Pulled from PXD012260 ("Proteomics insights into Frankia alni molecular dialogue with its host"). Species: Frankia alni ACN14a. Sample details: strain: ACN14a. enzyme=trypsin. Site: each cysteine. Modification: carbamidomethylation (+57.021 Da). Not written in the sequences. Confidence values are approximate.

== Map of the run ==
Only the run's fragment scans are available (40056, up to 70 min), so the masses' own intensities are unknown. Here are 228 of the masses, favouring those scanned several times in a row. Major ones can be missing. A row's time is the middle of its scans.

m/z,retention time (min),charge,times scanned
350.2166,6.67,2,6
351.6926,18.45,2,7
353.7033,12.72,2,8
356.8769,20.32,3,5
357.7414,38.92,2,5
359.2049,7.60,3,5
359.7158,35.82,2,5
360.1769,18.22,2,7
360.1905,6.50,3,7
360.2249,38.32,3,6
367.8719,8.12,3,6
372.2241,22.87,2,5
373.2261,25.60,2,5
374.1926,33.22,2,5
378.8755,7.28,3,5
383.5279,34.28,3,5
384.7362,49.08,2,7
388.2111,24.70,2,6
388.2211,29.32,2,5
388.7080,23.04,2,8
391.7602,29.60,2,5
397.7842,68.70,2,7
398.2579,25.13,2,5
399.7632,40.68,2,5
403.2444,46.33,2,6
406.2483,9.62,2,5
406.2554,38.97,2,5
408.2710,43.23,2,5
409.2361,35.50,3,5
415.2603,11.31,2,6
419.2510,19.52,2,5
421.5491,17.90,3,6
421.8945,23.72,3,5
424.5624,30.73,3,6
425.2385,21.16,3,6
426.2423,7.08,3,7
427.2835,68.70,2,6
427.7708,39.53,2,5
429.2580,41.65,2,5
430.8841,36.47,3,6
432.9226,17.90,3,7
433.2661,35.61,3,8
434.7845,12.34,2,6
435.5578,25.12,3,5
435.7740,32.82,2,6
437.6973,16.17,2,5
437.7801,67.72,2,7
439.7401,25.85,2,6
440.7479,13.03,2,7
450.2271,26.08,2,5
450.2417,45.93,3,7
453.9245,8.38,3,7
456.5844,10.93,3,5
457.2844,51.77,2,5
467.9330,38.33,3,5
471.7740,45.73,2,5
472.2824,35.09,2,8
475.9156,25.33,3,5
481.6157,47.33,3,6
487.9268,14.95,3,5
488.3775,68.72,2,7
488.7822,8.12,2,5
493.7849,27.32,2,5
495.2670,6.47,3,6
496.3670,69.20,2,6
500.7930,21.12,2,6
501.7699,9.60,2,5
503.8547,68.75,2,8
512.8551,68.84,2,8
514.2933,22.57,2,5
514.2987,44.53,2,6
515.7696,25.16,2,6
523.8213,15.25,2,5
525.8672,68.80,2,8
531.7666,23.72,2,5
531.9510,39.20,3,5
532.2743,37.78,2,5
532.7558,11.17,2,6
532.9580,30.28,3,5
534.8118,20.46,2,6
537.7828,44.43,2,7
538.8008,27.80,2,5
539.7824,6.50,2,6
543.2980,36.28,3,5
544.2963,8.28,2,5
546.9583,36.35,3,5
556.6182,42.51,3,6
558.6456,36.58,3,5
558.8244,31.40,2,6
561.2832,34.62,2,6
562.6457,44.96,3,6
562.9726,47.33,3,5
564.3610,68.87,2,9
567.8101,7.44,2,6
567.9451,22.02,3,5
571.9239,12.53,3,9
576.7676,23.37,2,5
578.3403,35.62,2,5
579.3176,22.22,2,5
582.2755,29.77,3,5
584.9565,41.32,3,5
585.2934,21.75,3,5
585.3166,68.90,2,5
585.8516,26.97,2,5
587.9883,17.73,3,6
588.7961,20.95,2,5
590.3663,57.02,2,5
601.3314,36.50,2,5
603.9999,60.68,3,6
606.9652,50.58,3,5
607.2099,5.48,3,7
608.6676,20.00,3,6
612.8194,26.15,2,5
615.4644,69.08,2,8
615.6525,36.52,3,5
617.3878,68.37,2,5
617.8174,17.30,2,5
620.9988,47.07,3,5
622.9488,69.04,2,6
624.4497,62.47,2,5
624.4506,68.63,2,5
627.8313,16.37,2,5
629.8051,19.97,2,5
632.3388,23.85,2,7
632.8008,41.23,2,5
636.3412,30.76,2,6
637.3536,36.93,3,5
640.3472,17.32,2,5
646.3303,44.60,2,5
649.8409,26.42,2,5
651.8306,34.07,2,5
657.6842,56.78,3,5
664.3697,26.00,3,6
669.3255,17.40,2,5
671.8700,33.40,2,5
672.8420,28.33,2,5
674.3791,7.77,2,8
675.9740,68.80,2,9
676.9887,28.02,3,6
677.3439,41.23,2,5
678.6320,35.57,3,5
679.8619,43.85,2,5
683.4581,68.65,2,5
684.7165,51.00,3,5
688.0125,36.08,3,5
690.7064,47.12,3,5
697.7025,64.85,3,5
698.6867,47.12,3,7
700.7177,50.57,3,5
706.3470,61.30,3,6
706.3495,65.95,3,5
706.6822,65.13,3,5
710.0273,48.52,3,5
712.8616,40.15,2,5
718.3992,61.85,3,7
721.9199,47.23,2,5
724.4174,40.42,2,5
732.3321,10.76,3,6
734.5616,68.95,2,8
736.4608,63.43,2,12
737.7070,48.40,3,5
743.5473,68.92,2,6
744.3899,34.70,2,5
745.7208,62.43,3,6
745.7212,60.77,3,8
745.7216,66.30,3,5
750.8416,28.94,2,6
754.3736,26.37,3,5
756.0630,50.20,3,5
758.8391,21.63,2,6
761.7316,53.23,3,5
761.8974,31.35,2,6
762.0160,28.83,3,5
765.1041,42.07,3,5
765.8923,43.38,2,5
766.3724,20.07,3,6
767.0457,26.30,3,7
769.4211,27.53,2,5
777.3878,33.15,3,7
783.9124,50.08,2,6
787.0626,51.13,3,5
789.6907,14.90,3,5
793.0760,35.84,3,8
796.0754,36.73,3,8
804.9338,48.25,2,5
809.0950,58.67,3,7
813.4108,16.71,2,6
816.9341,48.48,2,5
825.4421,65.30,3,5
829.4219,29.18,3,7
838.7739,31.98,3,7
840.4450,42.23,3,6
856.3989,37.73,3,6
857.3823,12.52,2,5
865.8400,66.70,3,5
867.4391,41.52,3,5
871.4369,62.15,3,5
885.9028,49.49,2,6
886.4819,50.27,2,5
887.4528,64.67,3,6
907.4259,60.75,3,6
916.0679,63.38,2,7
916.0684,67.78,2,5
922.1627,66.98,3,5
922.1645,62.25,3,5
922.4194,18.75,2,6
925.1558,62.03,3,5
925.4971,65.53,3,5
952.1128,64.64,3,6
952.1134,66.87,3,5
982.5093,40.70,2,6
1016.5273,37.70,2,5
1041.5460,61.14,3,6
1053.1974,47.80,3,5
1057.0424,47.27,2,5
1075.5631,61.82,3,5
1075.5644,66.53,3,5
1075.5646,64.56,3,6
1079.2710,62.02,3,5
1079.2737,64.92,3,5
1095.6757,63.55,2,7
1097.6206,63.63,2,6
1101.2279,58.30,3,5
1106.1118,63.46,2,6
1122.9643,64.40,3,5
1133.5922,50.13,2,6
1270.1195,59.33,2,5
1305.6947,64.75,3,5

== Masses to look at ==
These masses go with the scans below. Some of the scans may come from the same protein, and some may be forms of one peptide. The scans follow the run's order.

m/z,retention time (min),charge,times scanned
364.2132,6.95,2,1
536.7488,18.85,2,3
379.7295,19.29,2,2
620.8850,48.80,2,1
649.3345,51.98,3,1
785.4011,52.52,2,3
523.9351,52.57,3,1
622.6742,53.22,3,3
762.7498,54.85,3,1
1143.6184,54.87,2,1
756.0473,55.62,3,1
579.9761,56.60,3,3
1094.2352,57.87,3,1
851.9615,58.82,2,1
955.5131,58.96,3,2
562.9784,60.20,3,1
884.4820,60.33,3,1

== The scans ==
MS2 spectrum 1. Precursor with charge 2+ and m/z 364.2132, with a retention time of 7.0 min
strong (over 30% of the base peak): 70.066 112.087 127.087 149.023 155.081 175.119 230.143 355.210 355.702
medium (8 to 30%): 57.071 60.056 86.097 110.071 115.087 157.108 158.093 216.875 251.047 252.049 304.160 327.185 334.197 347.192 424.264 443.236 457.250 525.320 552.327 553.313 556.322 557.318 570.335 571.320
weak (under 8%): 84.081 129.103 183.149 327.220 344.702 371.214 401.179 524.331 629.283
Proposed peptide: unassigned

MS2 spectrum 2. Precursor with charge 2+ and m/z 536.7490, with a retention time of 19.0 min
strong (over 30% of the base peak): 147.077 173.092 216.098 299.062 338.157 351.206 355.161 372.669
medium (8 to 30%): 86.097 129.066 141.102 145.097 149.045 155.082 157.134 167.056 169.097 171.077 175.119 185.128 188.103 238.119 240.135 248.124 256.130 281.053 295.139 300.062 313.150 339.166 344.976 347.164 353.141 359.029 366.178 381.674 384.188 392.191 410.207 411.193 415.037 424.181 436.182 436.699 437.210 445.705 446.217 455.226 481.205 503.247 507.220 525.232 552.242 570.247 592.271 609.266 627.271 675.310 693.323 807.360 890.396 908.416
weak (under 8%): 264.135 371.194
Proposed peptide: AGSPAADGPTTAG
Confidence in the match: confident, 99%
Lower-ranked matches: n/a
From: Probable cytosol aminopeptidase (pepA, Q0RFF5)
Peak assignments: b2 129.066, y2 147.077, a3 188.103, b3 216.098, internal-SPA-H2O 238.119, internal-PAA 240.135, y3 248.124, internal-SPA 256.130, b4-H2O 295.139, b4 313.150, internal-PAAD 355.161, b5-H2O 366.178, internal-PTTA 371.194, b5 384.188, b6-H2O 437.210, b6 455.226, y6 503.247, b7-H2O 552.242, b7 570.247, b8-H2O 609.266, b8 627.271, b10-H2O 807.360, b11-H2O 908.416

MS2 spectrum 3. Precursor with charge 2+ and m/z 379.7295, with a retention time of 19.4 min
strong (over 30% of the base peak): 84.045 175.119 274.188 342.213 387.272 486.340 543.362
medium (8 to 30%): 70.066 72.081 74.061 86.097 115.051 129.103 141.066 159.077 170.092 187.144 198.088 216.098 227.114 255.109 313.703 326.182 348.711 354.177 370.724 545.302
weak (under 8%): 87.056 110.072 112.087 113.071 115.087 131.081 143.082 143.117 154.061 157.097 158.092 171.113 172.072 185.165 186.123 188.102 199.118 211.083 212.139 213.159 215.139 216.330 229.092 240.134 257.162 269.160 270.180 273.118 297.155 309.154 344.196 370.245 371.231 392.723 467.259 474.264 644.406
Proposed peptide: GGTGVIVR
Confidence in the match: confident, 99%
Lower-ranked matches: n/a
From: Probable cytosol aminopeptidase (pepA, Q0RFF5)
Peak assignments: V immonium 72.081, T immonium 74.061, L/I immonium 86.097, a2 87.056, R-NH3 immonium 112.087, b2 115.051, internal-GV-CO 129.103, internal-GT-CO 131.081, internal-GT-H2O 141.066, internal-GV 157.097, y1-NH3 158.092, internal-GT 159.077, y1 175.119, internal-VI-CO 185.165, a3 188.102, b3-H2O 198.088, internal-VI 213.159, b3 216.098, b4-H2O 255.109, y2-NH3 257.162, internal-GVI 270.180, b4 273.118, y2 274.188, y6-H2O²⁺ 313.703, y7-H2O²⁺ 342.213, b5-H2O 354.177, y3-NH3 370.245, precursor-H2O²⁺ 370.724, internal-TGVI 371.231, y3 387.272, b6-H2O 467.259, y4 486.340, y5 543.362, y6 644.406

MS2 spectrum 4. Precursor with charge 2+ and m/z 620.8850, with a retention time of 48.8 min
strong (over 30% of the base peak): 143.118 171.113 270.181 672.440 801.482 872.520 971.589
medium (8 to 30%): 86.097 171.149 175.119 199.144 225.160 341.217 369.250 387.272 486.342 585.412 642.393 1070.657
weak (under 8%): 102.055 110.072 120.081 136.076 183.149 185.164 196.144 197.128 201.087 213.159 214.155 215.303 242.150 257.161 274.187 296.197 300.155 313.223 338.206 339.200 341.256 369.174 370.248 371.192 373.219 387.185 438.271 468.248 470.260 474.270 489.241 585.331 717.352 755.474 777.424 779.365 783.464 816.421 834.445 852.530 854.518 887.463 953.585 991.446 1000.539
Proposed peptide: AVVVAESVVLVR
Confidence in the match: confident, 99%
Lower-ranked matches: n/a
From: Probable cytosol aminopeptidase (pepA, Q0RFF5)
Peak assignments: L/I immonium 86.097, E immonium 102.055, a2 143.118, b2 171.113, internal-VV-CO 171.149, y1 175.119, internal-VL-CO 185.164, internal-VV 199.144, internal-AE 201.087, internal-VL 213.159, y2-NH3 257.161, b3 270.181, y2 274.187, a4 341.256, b4 369.250, y3-NH3 370.248, internal-VAES 387.185, y3 387.272, y4 486.342, y5 585.412, y6 672.440, y7 801.482, y8 872.520, y9-H2O 953.585, y9 971.589, y10 1070.657
Probably co-isolated: LEGHADGVETPLGVLPTR (3+, m/z 621.00): b3 300.155, y3 373.219, y6 642.393, y7 755.474, b8 779.365, y8 852.530

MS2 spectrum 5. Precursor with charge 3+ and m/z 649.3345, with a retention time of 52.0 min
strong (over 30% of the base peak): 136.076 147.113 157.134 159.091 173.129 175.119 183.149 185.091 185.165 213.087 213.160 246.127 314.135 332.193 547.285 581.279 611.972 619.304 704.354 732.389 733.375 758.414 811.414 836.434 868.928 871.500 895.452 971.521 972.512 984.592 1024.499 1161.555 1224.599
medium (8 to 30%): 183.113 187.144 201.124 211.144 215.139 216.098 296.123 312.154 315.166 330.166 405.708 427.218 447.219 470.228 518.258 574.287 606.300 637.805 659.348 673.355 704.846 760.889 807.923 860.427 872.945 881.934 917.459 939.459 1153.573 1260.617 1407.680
Proposed peptide: LSAGALAHAATFTWAETAR picked at isotope +1
Confidence in the match: fairly confident, 90%
Lower-ranked matches: n/a
From: Glycosyl transferase (FRAAL1773, Q0RPV4)
Peak assignments: W immonium 159.091, a2 173.129, y1 175.119, b2-H2O 183.113, b2 201.124, y5 547.285, y17²⁺ 872.945, y10 1153.573, y11 1224.599

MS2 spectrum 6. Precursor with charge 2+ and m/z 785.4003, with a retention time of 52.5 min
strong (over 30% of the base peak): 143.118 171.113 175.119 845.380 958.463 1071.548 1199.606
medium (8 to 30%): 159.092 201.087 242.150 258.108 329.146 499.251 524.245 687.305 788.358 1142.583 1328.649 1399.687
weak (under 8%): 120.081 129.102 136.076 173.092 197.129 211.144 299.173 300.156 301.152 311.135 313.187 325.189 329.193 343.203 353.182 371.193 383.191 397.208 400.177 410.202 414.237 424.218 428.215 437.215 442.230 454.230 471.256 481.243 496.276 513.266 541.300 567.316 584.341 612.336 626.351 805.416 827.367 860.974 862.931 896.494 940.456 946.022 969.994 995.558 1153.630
Proposed peptide: AVAEGALLGTYSFDR
Confidence in the match: confident, 99%
Lower-ranked matches: n/a
From: Probable cytosol aminopeptidase (pepA, Q0RFF5)
Peak assignments: F immonium 120.081, Y immonium 136.076, a2 143.118, b2 171.113, internal-AE-CO 173.092, y1 175.119, internal-AE 201.087, b3 242.150, internal-AEG 258.108, internal-VAE 300.156, internal-AEGA 329.146, b4-H2O 353.182, b4 371.193, b5-H2O 410.202, b5 428.215, y3 437.215, a6 471.256, b6-H2O 481.243, b6 499.251, y4 524.245, a7 584.341, b7 612.336, y5 687.305, y6 788.358, y7-H2O 827.367, y7 845.380, y8-H2O 940.456, y8 958.463, y9 1071.548, y10 1142.583, y11 1199.606, y12 1328.649, y13 1399.687

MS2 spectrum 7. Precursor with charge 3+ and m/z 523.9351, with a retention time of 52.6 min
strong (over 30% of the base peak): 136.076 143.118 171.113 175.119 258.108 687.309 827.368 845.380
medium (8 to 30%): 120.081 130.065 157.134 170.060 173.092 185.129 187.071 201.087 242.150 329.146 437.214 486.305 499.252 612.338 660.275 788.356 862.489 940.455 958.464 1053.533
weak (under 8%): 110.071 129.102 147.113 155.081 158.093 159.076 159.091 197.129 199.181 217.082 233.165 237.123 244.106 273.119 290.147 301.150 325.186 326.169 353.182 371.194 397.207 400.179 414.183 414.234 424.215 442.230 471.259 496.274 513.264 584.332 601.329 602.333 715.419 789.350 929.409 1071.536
Same neutral mass as scan 6, in a different charge state and at about the same time. Shared peaks include scan 6's b6, b7, y1, y3, y5, y6, y7 and y8.
Proposed peptide: AVAEGALLGTYSFDR
Confidence in the match: confident, 99%
Lower-ranked matches: n/a
From: Probable cytosol aminopeptidase (pepA, Q0RFF5)
Peak assignments: F immonium 120.081, Y immonium 136.076, a2 143.118, internal-AL-CO 157.134, y1-NH3 158.093, internal-GT 159.076, b2 171.113, internal-AE-CO 173.092, y1 175.119, internal-AL 185.129, internal-EG 187.071, internal-AE 201.087, b3 242.150, internal-AEG 258.108, y2-NH3 273.119, y2 290.147, internal-AEGA 329.146, b4-H2O 353.182, b4 371.194, y3 437.214, a6 471.259, b6 499.252, b7 612.338, y5 687.309, y6 788.356, y7-H2O 827.368, y7 845.380, y8-H2O 940.455, y8 958.464, y9-H2O 1053.533

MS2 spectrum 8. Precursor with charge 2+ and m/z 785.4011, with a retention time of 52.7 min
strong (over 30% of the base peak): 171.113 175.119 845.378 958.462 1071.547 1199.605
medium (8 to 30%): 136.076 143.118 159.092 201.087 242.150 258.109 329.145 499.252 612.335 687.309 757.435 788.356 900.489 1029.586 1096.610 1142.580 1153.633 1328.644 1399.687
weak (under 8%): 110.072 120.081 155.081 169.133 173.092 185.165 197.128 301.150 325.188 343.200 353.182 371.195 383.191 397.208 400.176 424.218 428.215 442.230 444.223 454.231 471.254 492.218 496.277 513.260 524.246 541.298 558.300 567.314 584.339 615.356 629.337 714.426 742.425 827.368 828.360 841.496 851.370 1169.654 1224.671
The same precursor as scan 6 and at about the same time. Shared peaks include scan 6's y6, y7, y8, y9, y10, y11, y12 and y13.
Proposed peptide: AVAEGALLGTYSFDR
Confidence in the match: confident, 99%
Lower-ranked matches: n/a
From: Probable cytosol aminopeptidase (pepA, Q0RFF5)
Peak assignments: F immonium 120.081, Y immonium 136.076, a2 143.118, b2 171.113, internal-AE-CO 173.092, y1 175.119, internal-AE 201.087, b3 242.150, internal-AEG 258.109, internal-AEGA 329.145, a4 343.200, b4-H2O 353.182, b4 371.195, b5 428.215, a6 471.254, b6 499.252, y4 524.246, a7 584.339, b7 612.335, y5 687.309, y6 788.356, y7-H2O 827.368, y7 845.378, y8 958.462, y9 1071.547, y10 1142.580, y11 1199.605, y12 1328.644, y13 1399.687

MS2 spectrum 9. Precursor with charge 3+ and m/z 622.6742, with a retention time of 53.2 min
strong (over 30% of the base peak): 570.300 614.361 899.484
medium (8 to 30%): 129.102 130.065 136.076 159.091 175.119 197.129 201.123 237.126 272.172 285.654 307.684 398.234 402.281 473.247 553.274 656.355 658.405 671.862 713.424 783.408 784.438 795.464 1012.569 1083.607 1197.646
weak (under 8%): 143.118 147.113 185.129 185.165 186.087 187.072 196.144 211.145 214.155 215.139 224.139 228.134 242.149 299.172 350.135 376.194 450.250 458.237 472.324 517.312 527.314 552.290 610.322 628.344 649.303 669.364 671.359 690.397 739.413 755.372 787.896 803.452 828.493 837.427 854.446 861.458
Proposed peptide: KGLDSLVADIANVPPGGSR
Confidence in the match: confident, 99%
Lower-ranked matches: n/a
From: Probable cytosol aminopeptidase (pepA, Q0RFF5)
Peak assignments: y1 175.119, internal-IA 185.129, internal-AN 186.087, internal-AD 187.072, internal-VP 197.129, internal-SL 201.123, y5²⁺ 237.126, y6²⁺ 285.654, internal-IAN 299.172, b6²⁺ 307.684, y4 376.194, b9²⁺ 450.250, y5 473.247, y6-H2O 552.290, y6-NH3 553.274, y6 570.300, y7 669.364, b7 713.424, y8 783.408, y9-NH3 837.427, y9 854.446, b9 899.484, b10 1012.569, b11 1083.607, b12 1197.646

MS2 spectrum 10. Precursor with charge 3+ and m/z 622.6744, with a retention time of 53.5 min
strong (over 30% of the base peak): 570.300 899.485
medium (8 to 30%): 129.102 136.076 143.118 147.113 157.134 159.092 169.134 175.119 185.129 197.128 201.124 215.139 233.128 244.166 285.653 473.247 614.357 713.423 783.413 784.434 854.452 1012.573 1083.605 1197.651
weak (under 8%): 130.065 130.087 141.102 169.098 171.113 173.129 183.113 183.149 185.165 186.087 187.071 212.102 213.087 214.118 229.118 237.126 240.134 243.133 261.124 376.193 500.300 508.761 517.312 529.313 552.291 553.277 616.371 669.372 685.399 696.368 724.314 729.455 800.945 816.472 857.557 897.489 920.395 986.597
The same precursor as scan 9 and at about the same time. Shared peaks include scan 9's y4, y5, y5²⁺, y6, y6²⁺, y7, y8 and y9.
Proposed peptide: KGLDSLVADIANVPPGGSR
Confidence in the match: confident, 99%
Lower-ranked matches: n/a
From: Probable cytosol aminopeptidase (pepA, Q0RFF5)
Peak assignments: b3-H2O²⁺ 141.102, internal-GL-CO 143.118, internal-IA-CO 157.134, b2-NH3 169.098, internal-VP-CO 169.134, internal-GL 171.113, internal-SL-CO 173.129, y1 175.119, internal-SL-H2O 183.113, internal-IA 185.129, internal-AN 186.087, internal-AD 187.071, internal-VP 197.128, internal-SL 201.124, internal-PGG 212.102, internal-NV 214.118, internal-LD 229.118, y5²⁺ 237.126, y6²⁺ 285.653, y4 376.193, y5 473.247, y6-H2O 552.291, y6-NH3 553.277, y6 570.300, b6 614.357, y7 669.372, b7 713.423, y8 783.413, y9 854.452, b9 899.485, b10 1012.573, b11 1083.605, b12 1197.651

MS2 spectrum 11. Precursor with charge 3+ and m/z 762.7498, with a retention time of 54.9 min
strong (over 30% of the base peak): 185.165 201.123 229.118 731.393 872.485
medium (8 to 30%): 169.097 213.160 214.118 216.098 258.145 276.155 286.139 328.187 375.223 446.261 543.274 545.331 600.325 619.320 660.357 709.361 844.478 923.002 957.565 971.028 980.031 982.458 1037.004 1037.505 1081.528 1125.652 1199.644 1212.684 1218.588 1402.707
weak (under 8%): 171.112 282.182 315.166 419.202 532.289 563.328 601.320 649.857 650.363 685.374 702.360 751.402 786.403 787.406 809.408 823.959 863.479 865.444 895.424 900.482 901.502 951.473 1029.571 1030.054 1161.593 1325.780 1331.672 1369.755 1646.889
Proposed peptide: DLVNTPPSHLSPALLADVAVEK
Confidence in the match: confident, 99%
Lower-ranked matches: n/a
From: Probable cytosol aminopeptidase (pepA, Q0RFF5)
Peak assignments: internal-PA 169.097, internal-VA 171.112, a2 201.123, internal-VN 214.118, internal-NT 216.098, b2 229.118, y2-H2O 258.145, y2 276.155, internal-PAL 282.182, internal-ADV 286.139, internal-VNT 315.166, b3 328.187, y3 375.223, internal-PPSH 419.202, y4 446.261, internal-PPSHL 532.289, b5 543.274, y5 545.331, y11²⁺ 563.328, internal-PPSHLS 619.320, y6 660.357, y7 731.393, y16²⁺ 823.959, y8 844.478, y17-H2O²⁺ 863.479, y17²⁺ 872.485, y18²⁺ 923.002, y9 957.565, y19-H2O²⁺ 971.028, y19²⁺ 980.031, y20²⁺ 1029.571, y11 1125.652, b11 1161.593, y12 1212.684
Probably co-isolated: VLGNGDIDVALHVSADAFSASAR (3+, m/z 762.39): b2 213.160, y7 709.361, y9 895.424, y10 982.458, y11 1081.528, y12 1218.588, y13 1331.672, y14 1402.707

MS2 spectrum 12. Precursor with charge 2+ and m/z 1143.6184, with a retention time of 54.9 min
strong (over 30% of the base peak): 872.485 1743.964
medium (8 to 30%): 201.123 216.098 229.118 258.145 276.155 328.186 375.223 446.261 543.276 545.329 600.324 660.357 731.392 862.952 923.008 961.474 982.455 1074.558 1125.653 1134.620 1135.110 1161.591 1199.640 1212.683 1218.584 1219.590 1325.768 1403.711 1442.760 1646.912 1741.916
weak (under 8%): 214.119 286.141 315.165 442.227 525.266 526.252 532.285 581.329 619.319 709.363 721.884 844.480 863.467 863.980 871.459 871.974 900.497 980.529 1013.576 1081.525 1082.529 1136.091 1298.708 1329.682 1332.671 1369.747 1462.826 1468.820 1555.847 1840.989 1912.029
The same neutral mass as scan 11, in a different charge state and at about the same time. The peaks in common include that scan's y5, y6, y7, y8, y11, y12, y17²⁺ and y18²⁺.
Proposed peptide: DLVNTPPSHLSPALLADVAVEK
Confidence in the match: confident, 99%
Lower-ranked matches: n/a
From: Probable cytosol aminopeptidase (pepA, Q0RFF5)
Peak assignments: a2 201.123, internal-VN 214.119, internal-NT 216.098, b2 229.118, y2-H2O 258.145, y2 276.155, internal-ADV 286.141, internal-VNT 315.165, b3 328.186, y3 375.223, b4 442.227, y4 446.261, b5-H2O 525.266, b5-NH3 526.252, internal-PPSHL 532.285, b5 543.276, y5 545.329, internal-PALLAD 581.329, internal-PPSHLS 619.319, y6 660.357, b14²⁺ 721.884, y7 731.392, y8 844.480, b17-NH3²⁺ 862.952, y17-NH3²⁺ 863.980, b17²⁺ 871.459, y17²⁺ 872.485, y18²⁺ 923.008, b9 961.474, b10 1074.558, y11 1125.653, precursor-H2O²⁺ 1134.620, precursor-NH3²⁺ 1135.110, b11 1161.591, y12 1212.683, y13 1325.768, b13 1329.682, b14 1442.760, y14 1462.826, b15 1555.847, y16 1646.912, b17 1741.916, y17 1743.964, b18 1840.989, b19 1912.029

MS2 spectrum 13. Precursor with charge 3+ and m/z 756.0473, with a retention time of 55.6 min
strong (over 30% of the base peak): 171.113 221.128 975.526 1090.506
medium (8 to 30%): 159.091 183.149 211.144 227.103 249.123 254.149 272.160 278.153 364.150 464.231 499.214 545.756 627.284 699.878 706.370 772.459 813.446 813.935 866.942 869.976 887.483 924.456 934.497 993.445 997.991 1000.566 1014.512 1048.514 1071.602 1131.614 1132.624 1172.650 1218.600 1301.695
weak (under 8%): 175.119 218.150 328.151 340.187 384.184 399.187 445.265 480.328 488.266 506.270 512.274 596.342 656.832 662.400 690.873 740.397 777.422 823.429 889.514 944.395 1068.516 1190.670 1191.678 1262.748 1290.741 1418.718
Proposed peptide: GITFDSGGLSLKPPTAMEWMK
Confidence in the match: confident, 99%
Lower-ranked matches: n/a
From: Probable cytosol aminopeptidase (pepA, Q0RFF5)
Peak assignments: W immonium 159.091, b2 171.113, b3-H2O 254.149, b3 272.160, y2 278.153, internal-TFD 364.150, y3 464.231, y9²⁺ 545.756, internal-PPTAME 627.284, y15²⁺ 823.429, y16²⁺ 866.942, y17²⁺ 924.456, y8 993.445, y18²⁺ 997.991, y9 1090.506, y10 1218.600, y12 1418.718
Probably co-isolated: LPETALDGAAELLAK (2+, m/z 756.42): b2 211.144, y2 218.150, b3 340.187, b5 512.274, y8 772.459, y9 887.483, y10 1000.566, b11 1068.516, y11 1071.602, y12 1172.650, y13 1301.695

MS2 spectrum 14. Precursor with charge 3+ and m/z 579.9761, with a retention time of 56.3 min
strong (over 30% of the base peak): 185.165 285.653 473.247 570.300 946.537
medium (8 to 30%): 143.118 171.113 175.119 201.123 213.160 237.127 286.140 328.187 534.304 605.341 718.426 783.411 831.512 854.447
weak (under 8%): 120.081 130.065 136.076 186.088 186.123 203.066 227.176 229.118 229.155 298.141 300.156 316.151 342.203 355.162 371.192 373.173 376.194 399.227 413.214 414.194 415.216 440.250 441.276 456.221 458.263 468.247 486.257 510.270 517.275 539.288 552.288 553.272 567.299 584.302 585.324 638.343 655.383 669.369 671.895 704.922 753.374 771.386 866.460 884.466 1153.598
Against scan 9, this peptide measures about 128.09 Da lighter. The peaks in common include scan 9's y4, y5, y5²⁺, y6, y6²⁺, y7, y8 and y9. Shifted by that mass: that scan's b7 to 585.324 (b6 here), b9 to 771.386 (b8 here), b10 to 884.466 (b9 here).
Proposed peptide: GLDSLVADIANVPPGGSR
Confidence in the match: confident, 99%
Lower-ranked matches: n/a
From: Probable cytosol aminopeptidase (pepA, Q0RFF5)
Peak assignments: a2 143.118, b2 171.113, y1 175.119, internal-AN 186.088, internal-SL 201.123, internal-DS 203.066, internal-LD 229.118, y5²⁺ 237.127, y6²⁺ 285.653, b3 286.140, internal-LDS-H2O 298.141, internal-ADI 300.156, internal-LDS 316.151, b4-H2O 355.162, internal-ADIA 371.192, b4 373.173, y4 376.194, internal-LVAD 399.227, internal-DSLV 415.216, y5-NH3 456.221, a5 458.263, b5-H2O 468.247, y5 473.247, b5 486.257, y6-H2O 552.288, y6-NH3 553.272, y6 570.300, b6 585.324, y7 669.369, b8-H2O 753.374, b8 771.386, y8 783.411, y9 854.447, b9-H2O 866.460, b9 884.466, y12 1153.598
Probably co-isolated: VIDLLAPYVR (2+, m/z 579.85): b2 213.160, b3 328.187, y4 534.304, y5 605.341, y6 718.426, y7 831.512, y8 946.537

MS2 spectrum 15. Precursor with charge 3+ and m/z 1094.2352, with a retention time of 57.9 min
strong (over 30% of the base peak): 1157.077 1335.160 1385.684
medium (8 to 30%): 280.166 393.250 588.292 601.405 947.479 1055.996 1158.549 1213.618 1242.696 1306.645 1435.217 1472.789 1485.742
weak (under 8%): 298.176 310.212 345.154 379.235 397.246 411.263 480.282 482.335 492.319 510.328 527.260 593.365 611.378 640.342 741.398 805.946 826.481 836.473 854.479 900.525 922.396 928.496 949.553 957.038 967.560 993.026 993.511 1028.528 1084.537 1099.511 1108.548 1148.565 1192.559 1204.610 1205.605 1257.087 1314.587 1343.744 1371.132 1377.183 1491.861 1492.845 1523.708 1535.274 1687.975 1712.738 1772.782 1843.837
Proposed peptide: LPVTVTGWLPCAENMPSGEAIRPSDVLTLR picked at isotope +1
Confidence in the match: confident, 99%
Lower-ranked matches: n/a
From: Probable cytosol aminopeptidase (pepA, Q0RFF5)
Peak assignments: internal-PVT-H2O 280.166, internal-PVT 298.176, b3 310.212, internal-TGW 345.154, b4-H2O 393.250, internal-PVTV 397.246, b4 411.263, a5 482.335, b5-H2O 492.319, b5 510.328, b6-H2O 593.365, y5 601.405, b6 611.378, y15²⁺ 805.946, a8 826.481, b8-H2O 836.473, b8 854.479, y8 900.525, y17²⁺ 928.496, b9-H2O 949.553, b9 967.560, y18²⁺ 993.026, y19²⁺ 1028.528, y20²⁺ 1108.548, y21-NH3²⁺ 1148.565, y21²⁺ 1157.077, y22-H2O²⁺ 1204.610, y22²⁺ 1213.618, y23²⁺ 1306.645, y24²⁺ 1335.160, y25-NH3²⁺ 1377.183, y25²⁺ 1385.684, y26²⁺ 1435.217, y27²⁺ 1485.742, y28²⁺ 1535.274

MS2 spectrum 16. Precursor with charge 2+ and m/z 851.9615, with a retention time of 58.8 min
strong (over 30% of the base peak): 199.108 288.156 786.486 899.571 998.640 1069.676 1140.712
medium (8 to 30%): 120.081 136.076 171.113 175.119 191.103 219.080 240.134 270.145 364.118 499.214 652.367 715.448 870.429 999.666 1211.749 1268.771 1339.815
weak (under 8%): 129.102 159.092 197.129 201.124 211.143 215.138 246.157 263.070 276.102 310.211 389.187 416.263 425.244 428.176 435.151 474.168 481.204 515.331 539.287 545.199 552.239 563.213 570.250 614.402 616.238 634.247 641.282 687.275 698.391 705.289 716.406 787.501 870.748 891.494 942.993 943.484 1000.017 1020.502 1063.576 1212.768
Proposed peptide: TDM(ox)AGAAAVLATVVAVAR
Confidence in the match: confident, 99%
Lower-ranked matches: n/a
From: Probable cytosol aminopeptidase (pepA, Q0RFF5)
Peak assignments: internal-AV 171.113, y1 175.119, internal-TV 201.124, internal-M(ox)A 219.080, y2 246.157, internal-DM(ox) 263.070, internal-M(ox)AG 276.102, b3 364.118, y4 416.263, b5-CH4SO 428.176, b4 435.151, b5-H2O 474.168, b6-CH4SO 499.214, y5 515.331, b6-H2O 545.199, b6 563.213, b7-CH4SO 570.250, y6 614.402, b7-H2O 616.238, b7 634.247, b8-H2O 687.275, b8 705.289, y7 715.448, y8 786.486, y9 899.571, y10 998.640, y11 1069.676, y12 1140.712, y13 1211.749, y14 1268.771, y15 1339.815

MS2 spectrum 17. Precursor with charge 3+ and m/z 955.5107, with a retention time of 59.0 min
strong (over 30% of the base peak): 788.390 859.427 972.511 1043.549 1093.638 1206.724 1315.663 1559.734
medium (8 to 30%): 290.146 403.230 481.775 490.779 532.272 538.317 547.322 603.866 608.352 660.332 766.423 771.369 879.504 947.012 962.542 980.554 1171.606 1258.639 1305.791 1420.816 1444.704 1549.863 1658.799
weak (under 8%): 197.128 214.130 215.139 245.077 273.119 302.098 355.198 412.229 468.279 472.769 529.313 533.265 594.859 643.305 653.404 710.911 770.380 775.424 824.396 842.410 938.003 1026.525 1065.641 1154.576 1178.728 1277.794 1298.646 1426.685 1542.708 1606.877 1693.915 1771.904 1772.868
Proposed peptide: GRPTPVGTLTLLVDEGSQALAQQEIDR
Confidence in the match: confident, 99%
Lower-ranked matches: n/a
From: Probable cytosol aminopeptidase (pepA, Q0RFF5)
Peak assignments: internal-PV 197.128, b2 214.130, internal-TL 215.139, internal-DE 245.077, y2-NH3 273.119, y2 290.146, internal-DEG 302.098, internal-TPVG 355.198, y3 403.230, b4 412.229, internal-PVGTL 468.279, b10-H2O²⁺ 481.775, b10²⁺ 490.779, y4 532.272, b11-H2O²⁺ 538.317, b11²⁺ 547.322, b12-H2O²⁺ 594.859, b12²⁺ 603.866, b6 608.352, y5-NH3 643.305, b13²⁺ 653.404, y5 660.332, b14²⁺ 710.911, b8 766.423, y6-H2O 770.380, y6-NH3 771.369, y6 788.390, y7 859.427, b9 879.504, b19-H2O²⁺ 938.003, b19²⁺ 947.012, b10-H2O 962.542, y8 972.511, b10 980.554, y9-NH3 1026.525, y9 1043.549, a11 1065.641, b11 1093.638, y10-NH3 1154.576, y10 1171.606, a12 1178.728, b12 1206.724, y11 1258.639, a13 1277.794, y12-NH3 1298.646, b13 1305.791, y12 1315.663, b14 1420.816, y13-H2O 1426.685, y13 1444.704, y14-NH3 1542.708, b15 1549.863, y14 1559.734, b16 1606.877, y15 1658.799, b17 1693.915

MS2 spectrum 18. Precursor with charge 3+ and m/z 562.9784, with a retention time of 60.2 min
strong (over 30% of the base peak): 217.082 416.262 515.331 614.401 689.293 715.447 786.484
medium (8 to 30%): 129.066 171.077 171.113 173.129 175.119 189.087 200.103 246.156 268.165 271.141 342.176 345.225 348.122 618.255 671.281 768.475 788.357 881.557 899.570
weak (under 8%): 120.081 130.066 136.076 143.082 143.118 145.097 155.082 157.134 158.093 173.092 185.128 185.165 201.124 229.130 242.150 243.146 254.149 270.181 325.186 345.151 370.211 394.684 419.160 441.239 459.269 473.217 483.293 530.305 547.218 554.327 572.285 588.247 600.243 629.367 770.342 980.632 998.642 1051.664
Compared with scan 16, this peptide measures about 16.00 Da lighter. Recurring here: scan 16's y2, y4, y5, y6, y7, y8, y9 and y10. Moved by the same mass: scan 16's b3 to 348.122, b4 to 419.160, b6 to 547.218, b7 to 618.255, b8 to 689.293.
Proposed peptide: TDMAGAAAVLATVVAVAR
Confidence in the match: confident, 99%
Lower-ranked matches: n/a
From: Probable cytosol aminopeptidase (pepA, Q0RFF5)
Peak assignments: internal-AG 129.066, internal-AA 143.082, internal-AV-CO 143.118, internal-AT-CO 145.097, internal-AT-H2O 155.082, internal-LA-CO 157.134, y1-NH3 158.093, internal-AV 171.113, internal-AT 173.092, internal-TV-CO 173.129, y1 175.119, internal-LA 185.128, a2 189.087, internal-AGA 200.103, internal-TV 201.124, b2 217.082, y2-NH3 229.130, internal-AAV 242.150, y2 246.156, internal-VVA 270.181, internal-AGAA 271.141, y3 345.225, b3 348.122, y4 416.262, b4 419.160, y5 515.331, b6 547.218, b7-H2O 600.243, y6 614.401, b7 618.255, b8-H2O 671.281, b8 689.293, y7 715.447, y8-H2O 768.475, y8 786.484, b9 788.357, y9-H2O 881.557, y9 899.570, y10-H2O 980.632, y10 998.642, y11-H2O 1051.664

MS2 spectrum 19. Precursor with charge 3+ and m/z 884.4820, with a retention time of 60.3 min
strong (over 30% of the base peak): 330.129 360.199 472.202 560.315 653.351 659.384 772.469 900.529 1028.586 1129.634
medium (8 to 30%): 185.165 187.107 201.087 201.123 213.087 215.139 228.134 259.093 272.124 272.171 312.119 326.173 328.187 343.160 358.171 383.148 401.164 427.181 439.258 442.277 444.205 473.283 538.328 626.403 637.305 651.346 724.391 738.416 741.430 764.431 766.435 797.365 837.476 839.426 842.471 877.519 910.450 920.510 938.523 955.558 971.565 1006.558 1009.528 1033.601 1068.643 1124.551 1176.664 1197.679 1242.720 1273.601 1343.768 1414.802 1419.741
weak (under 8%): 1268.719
Proposed peptide: AAEEAPDLIVDIATLTGAQIVSLGQR
Confidence in the match: confident, 99%
Lower-ranked matches: n/a
From: Probable cytosol aminopeptidase (pepA, Q0RFF5)
Peak assignments: internal-VS 187.107, internal-AE 201.087, internal-SL 201.123, internal-PD 213.087, internal-TL 215.139, internal-EE 259.093, b3 272.124, internal-AEE-H2O 312.119, internal-PDL 326.173, internal-IVD 328.187, internal-AEE 330.129, internal-TGAQ 358.171, y3 360.199, b4 401.164, internal-EEAP 427.181, internal-PDLI 439.258, b5 472.202, y4 473.283, y5 560.315, internal-PDLIVD 653.351, y6 659.384, y7 772.469, b8 797.365, y8 900.529, b9 910.450, y9 971.565, b10 1009.528, y10 1028.586, b11 1124.551, y11 1129.634, y12 1242.720, y13 1343.768, y14 1414.802

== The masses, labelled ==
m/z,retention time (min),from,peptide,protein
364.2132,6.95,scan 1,unassigned,-
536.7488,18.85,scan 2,AGSPAADGPTTAG,pepA
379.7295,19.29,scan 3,GGTGVIVR,pepA
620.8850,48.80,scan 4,AVVVAESVVLVR,pepA
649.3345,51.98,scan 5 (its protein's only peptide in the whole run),LSAGALAHAATFTWAETAR picked at isotope +1,Glycosyl transferase (Q0RPV4) (rests on one peptide)
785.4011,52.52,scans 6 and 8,AVAEGALLGTYSFDR,pepA
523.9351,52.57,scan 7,AVAEGALLGTYSFDR,pepA
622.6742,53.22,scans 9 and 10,KGLDSLVADIANVPPGGSR,pepA
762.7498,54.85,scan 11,DLVNTPPSHLSPALLADVAVEK,pepA
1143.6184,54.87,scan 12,DLVNTPPSHLSPALLADVAVEK,pepA
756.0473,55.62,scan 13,GITFDSGGLSLKPPTAMEWMK,pepA
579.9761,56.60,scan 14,GLDSLVADIANVPPGGSR,pepA
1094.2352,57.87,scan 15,LPVTVTGWLPCAENMPSGEAIRPSDVLTLR picked at isotope +1,pepA
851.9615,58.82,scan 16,TDM(ox)AGAAAVLATVVAVAR,pepA
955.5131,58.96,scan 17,GRPTPVGTLTLLVDEGSQALAQQEIDR,pepA
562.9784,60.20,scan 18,TDMAGAAAVLATVVAVAR,pepA
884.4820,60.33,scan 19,AAEEAPDLIVDIATLTGAQIVSLGQR,pepA

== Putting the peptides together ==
- Scans 2, 3, 4, 6, 7, 8, 9, 10, 11, 12, 13, 14, 15, 16, 17, 18 and 19: 12 peptides of Probable cytosol aminopeptidase (pepA, Q0RFF5). These scans cover residues 120-134, 142-202, 259-297, 300-329, 354-379, 415-433, 476-483 and 493-505 of its 505 residues.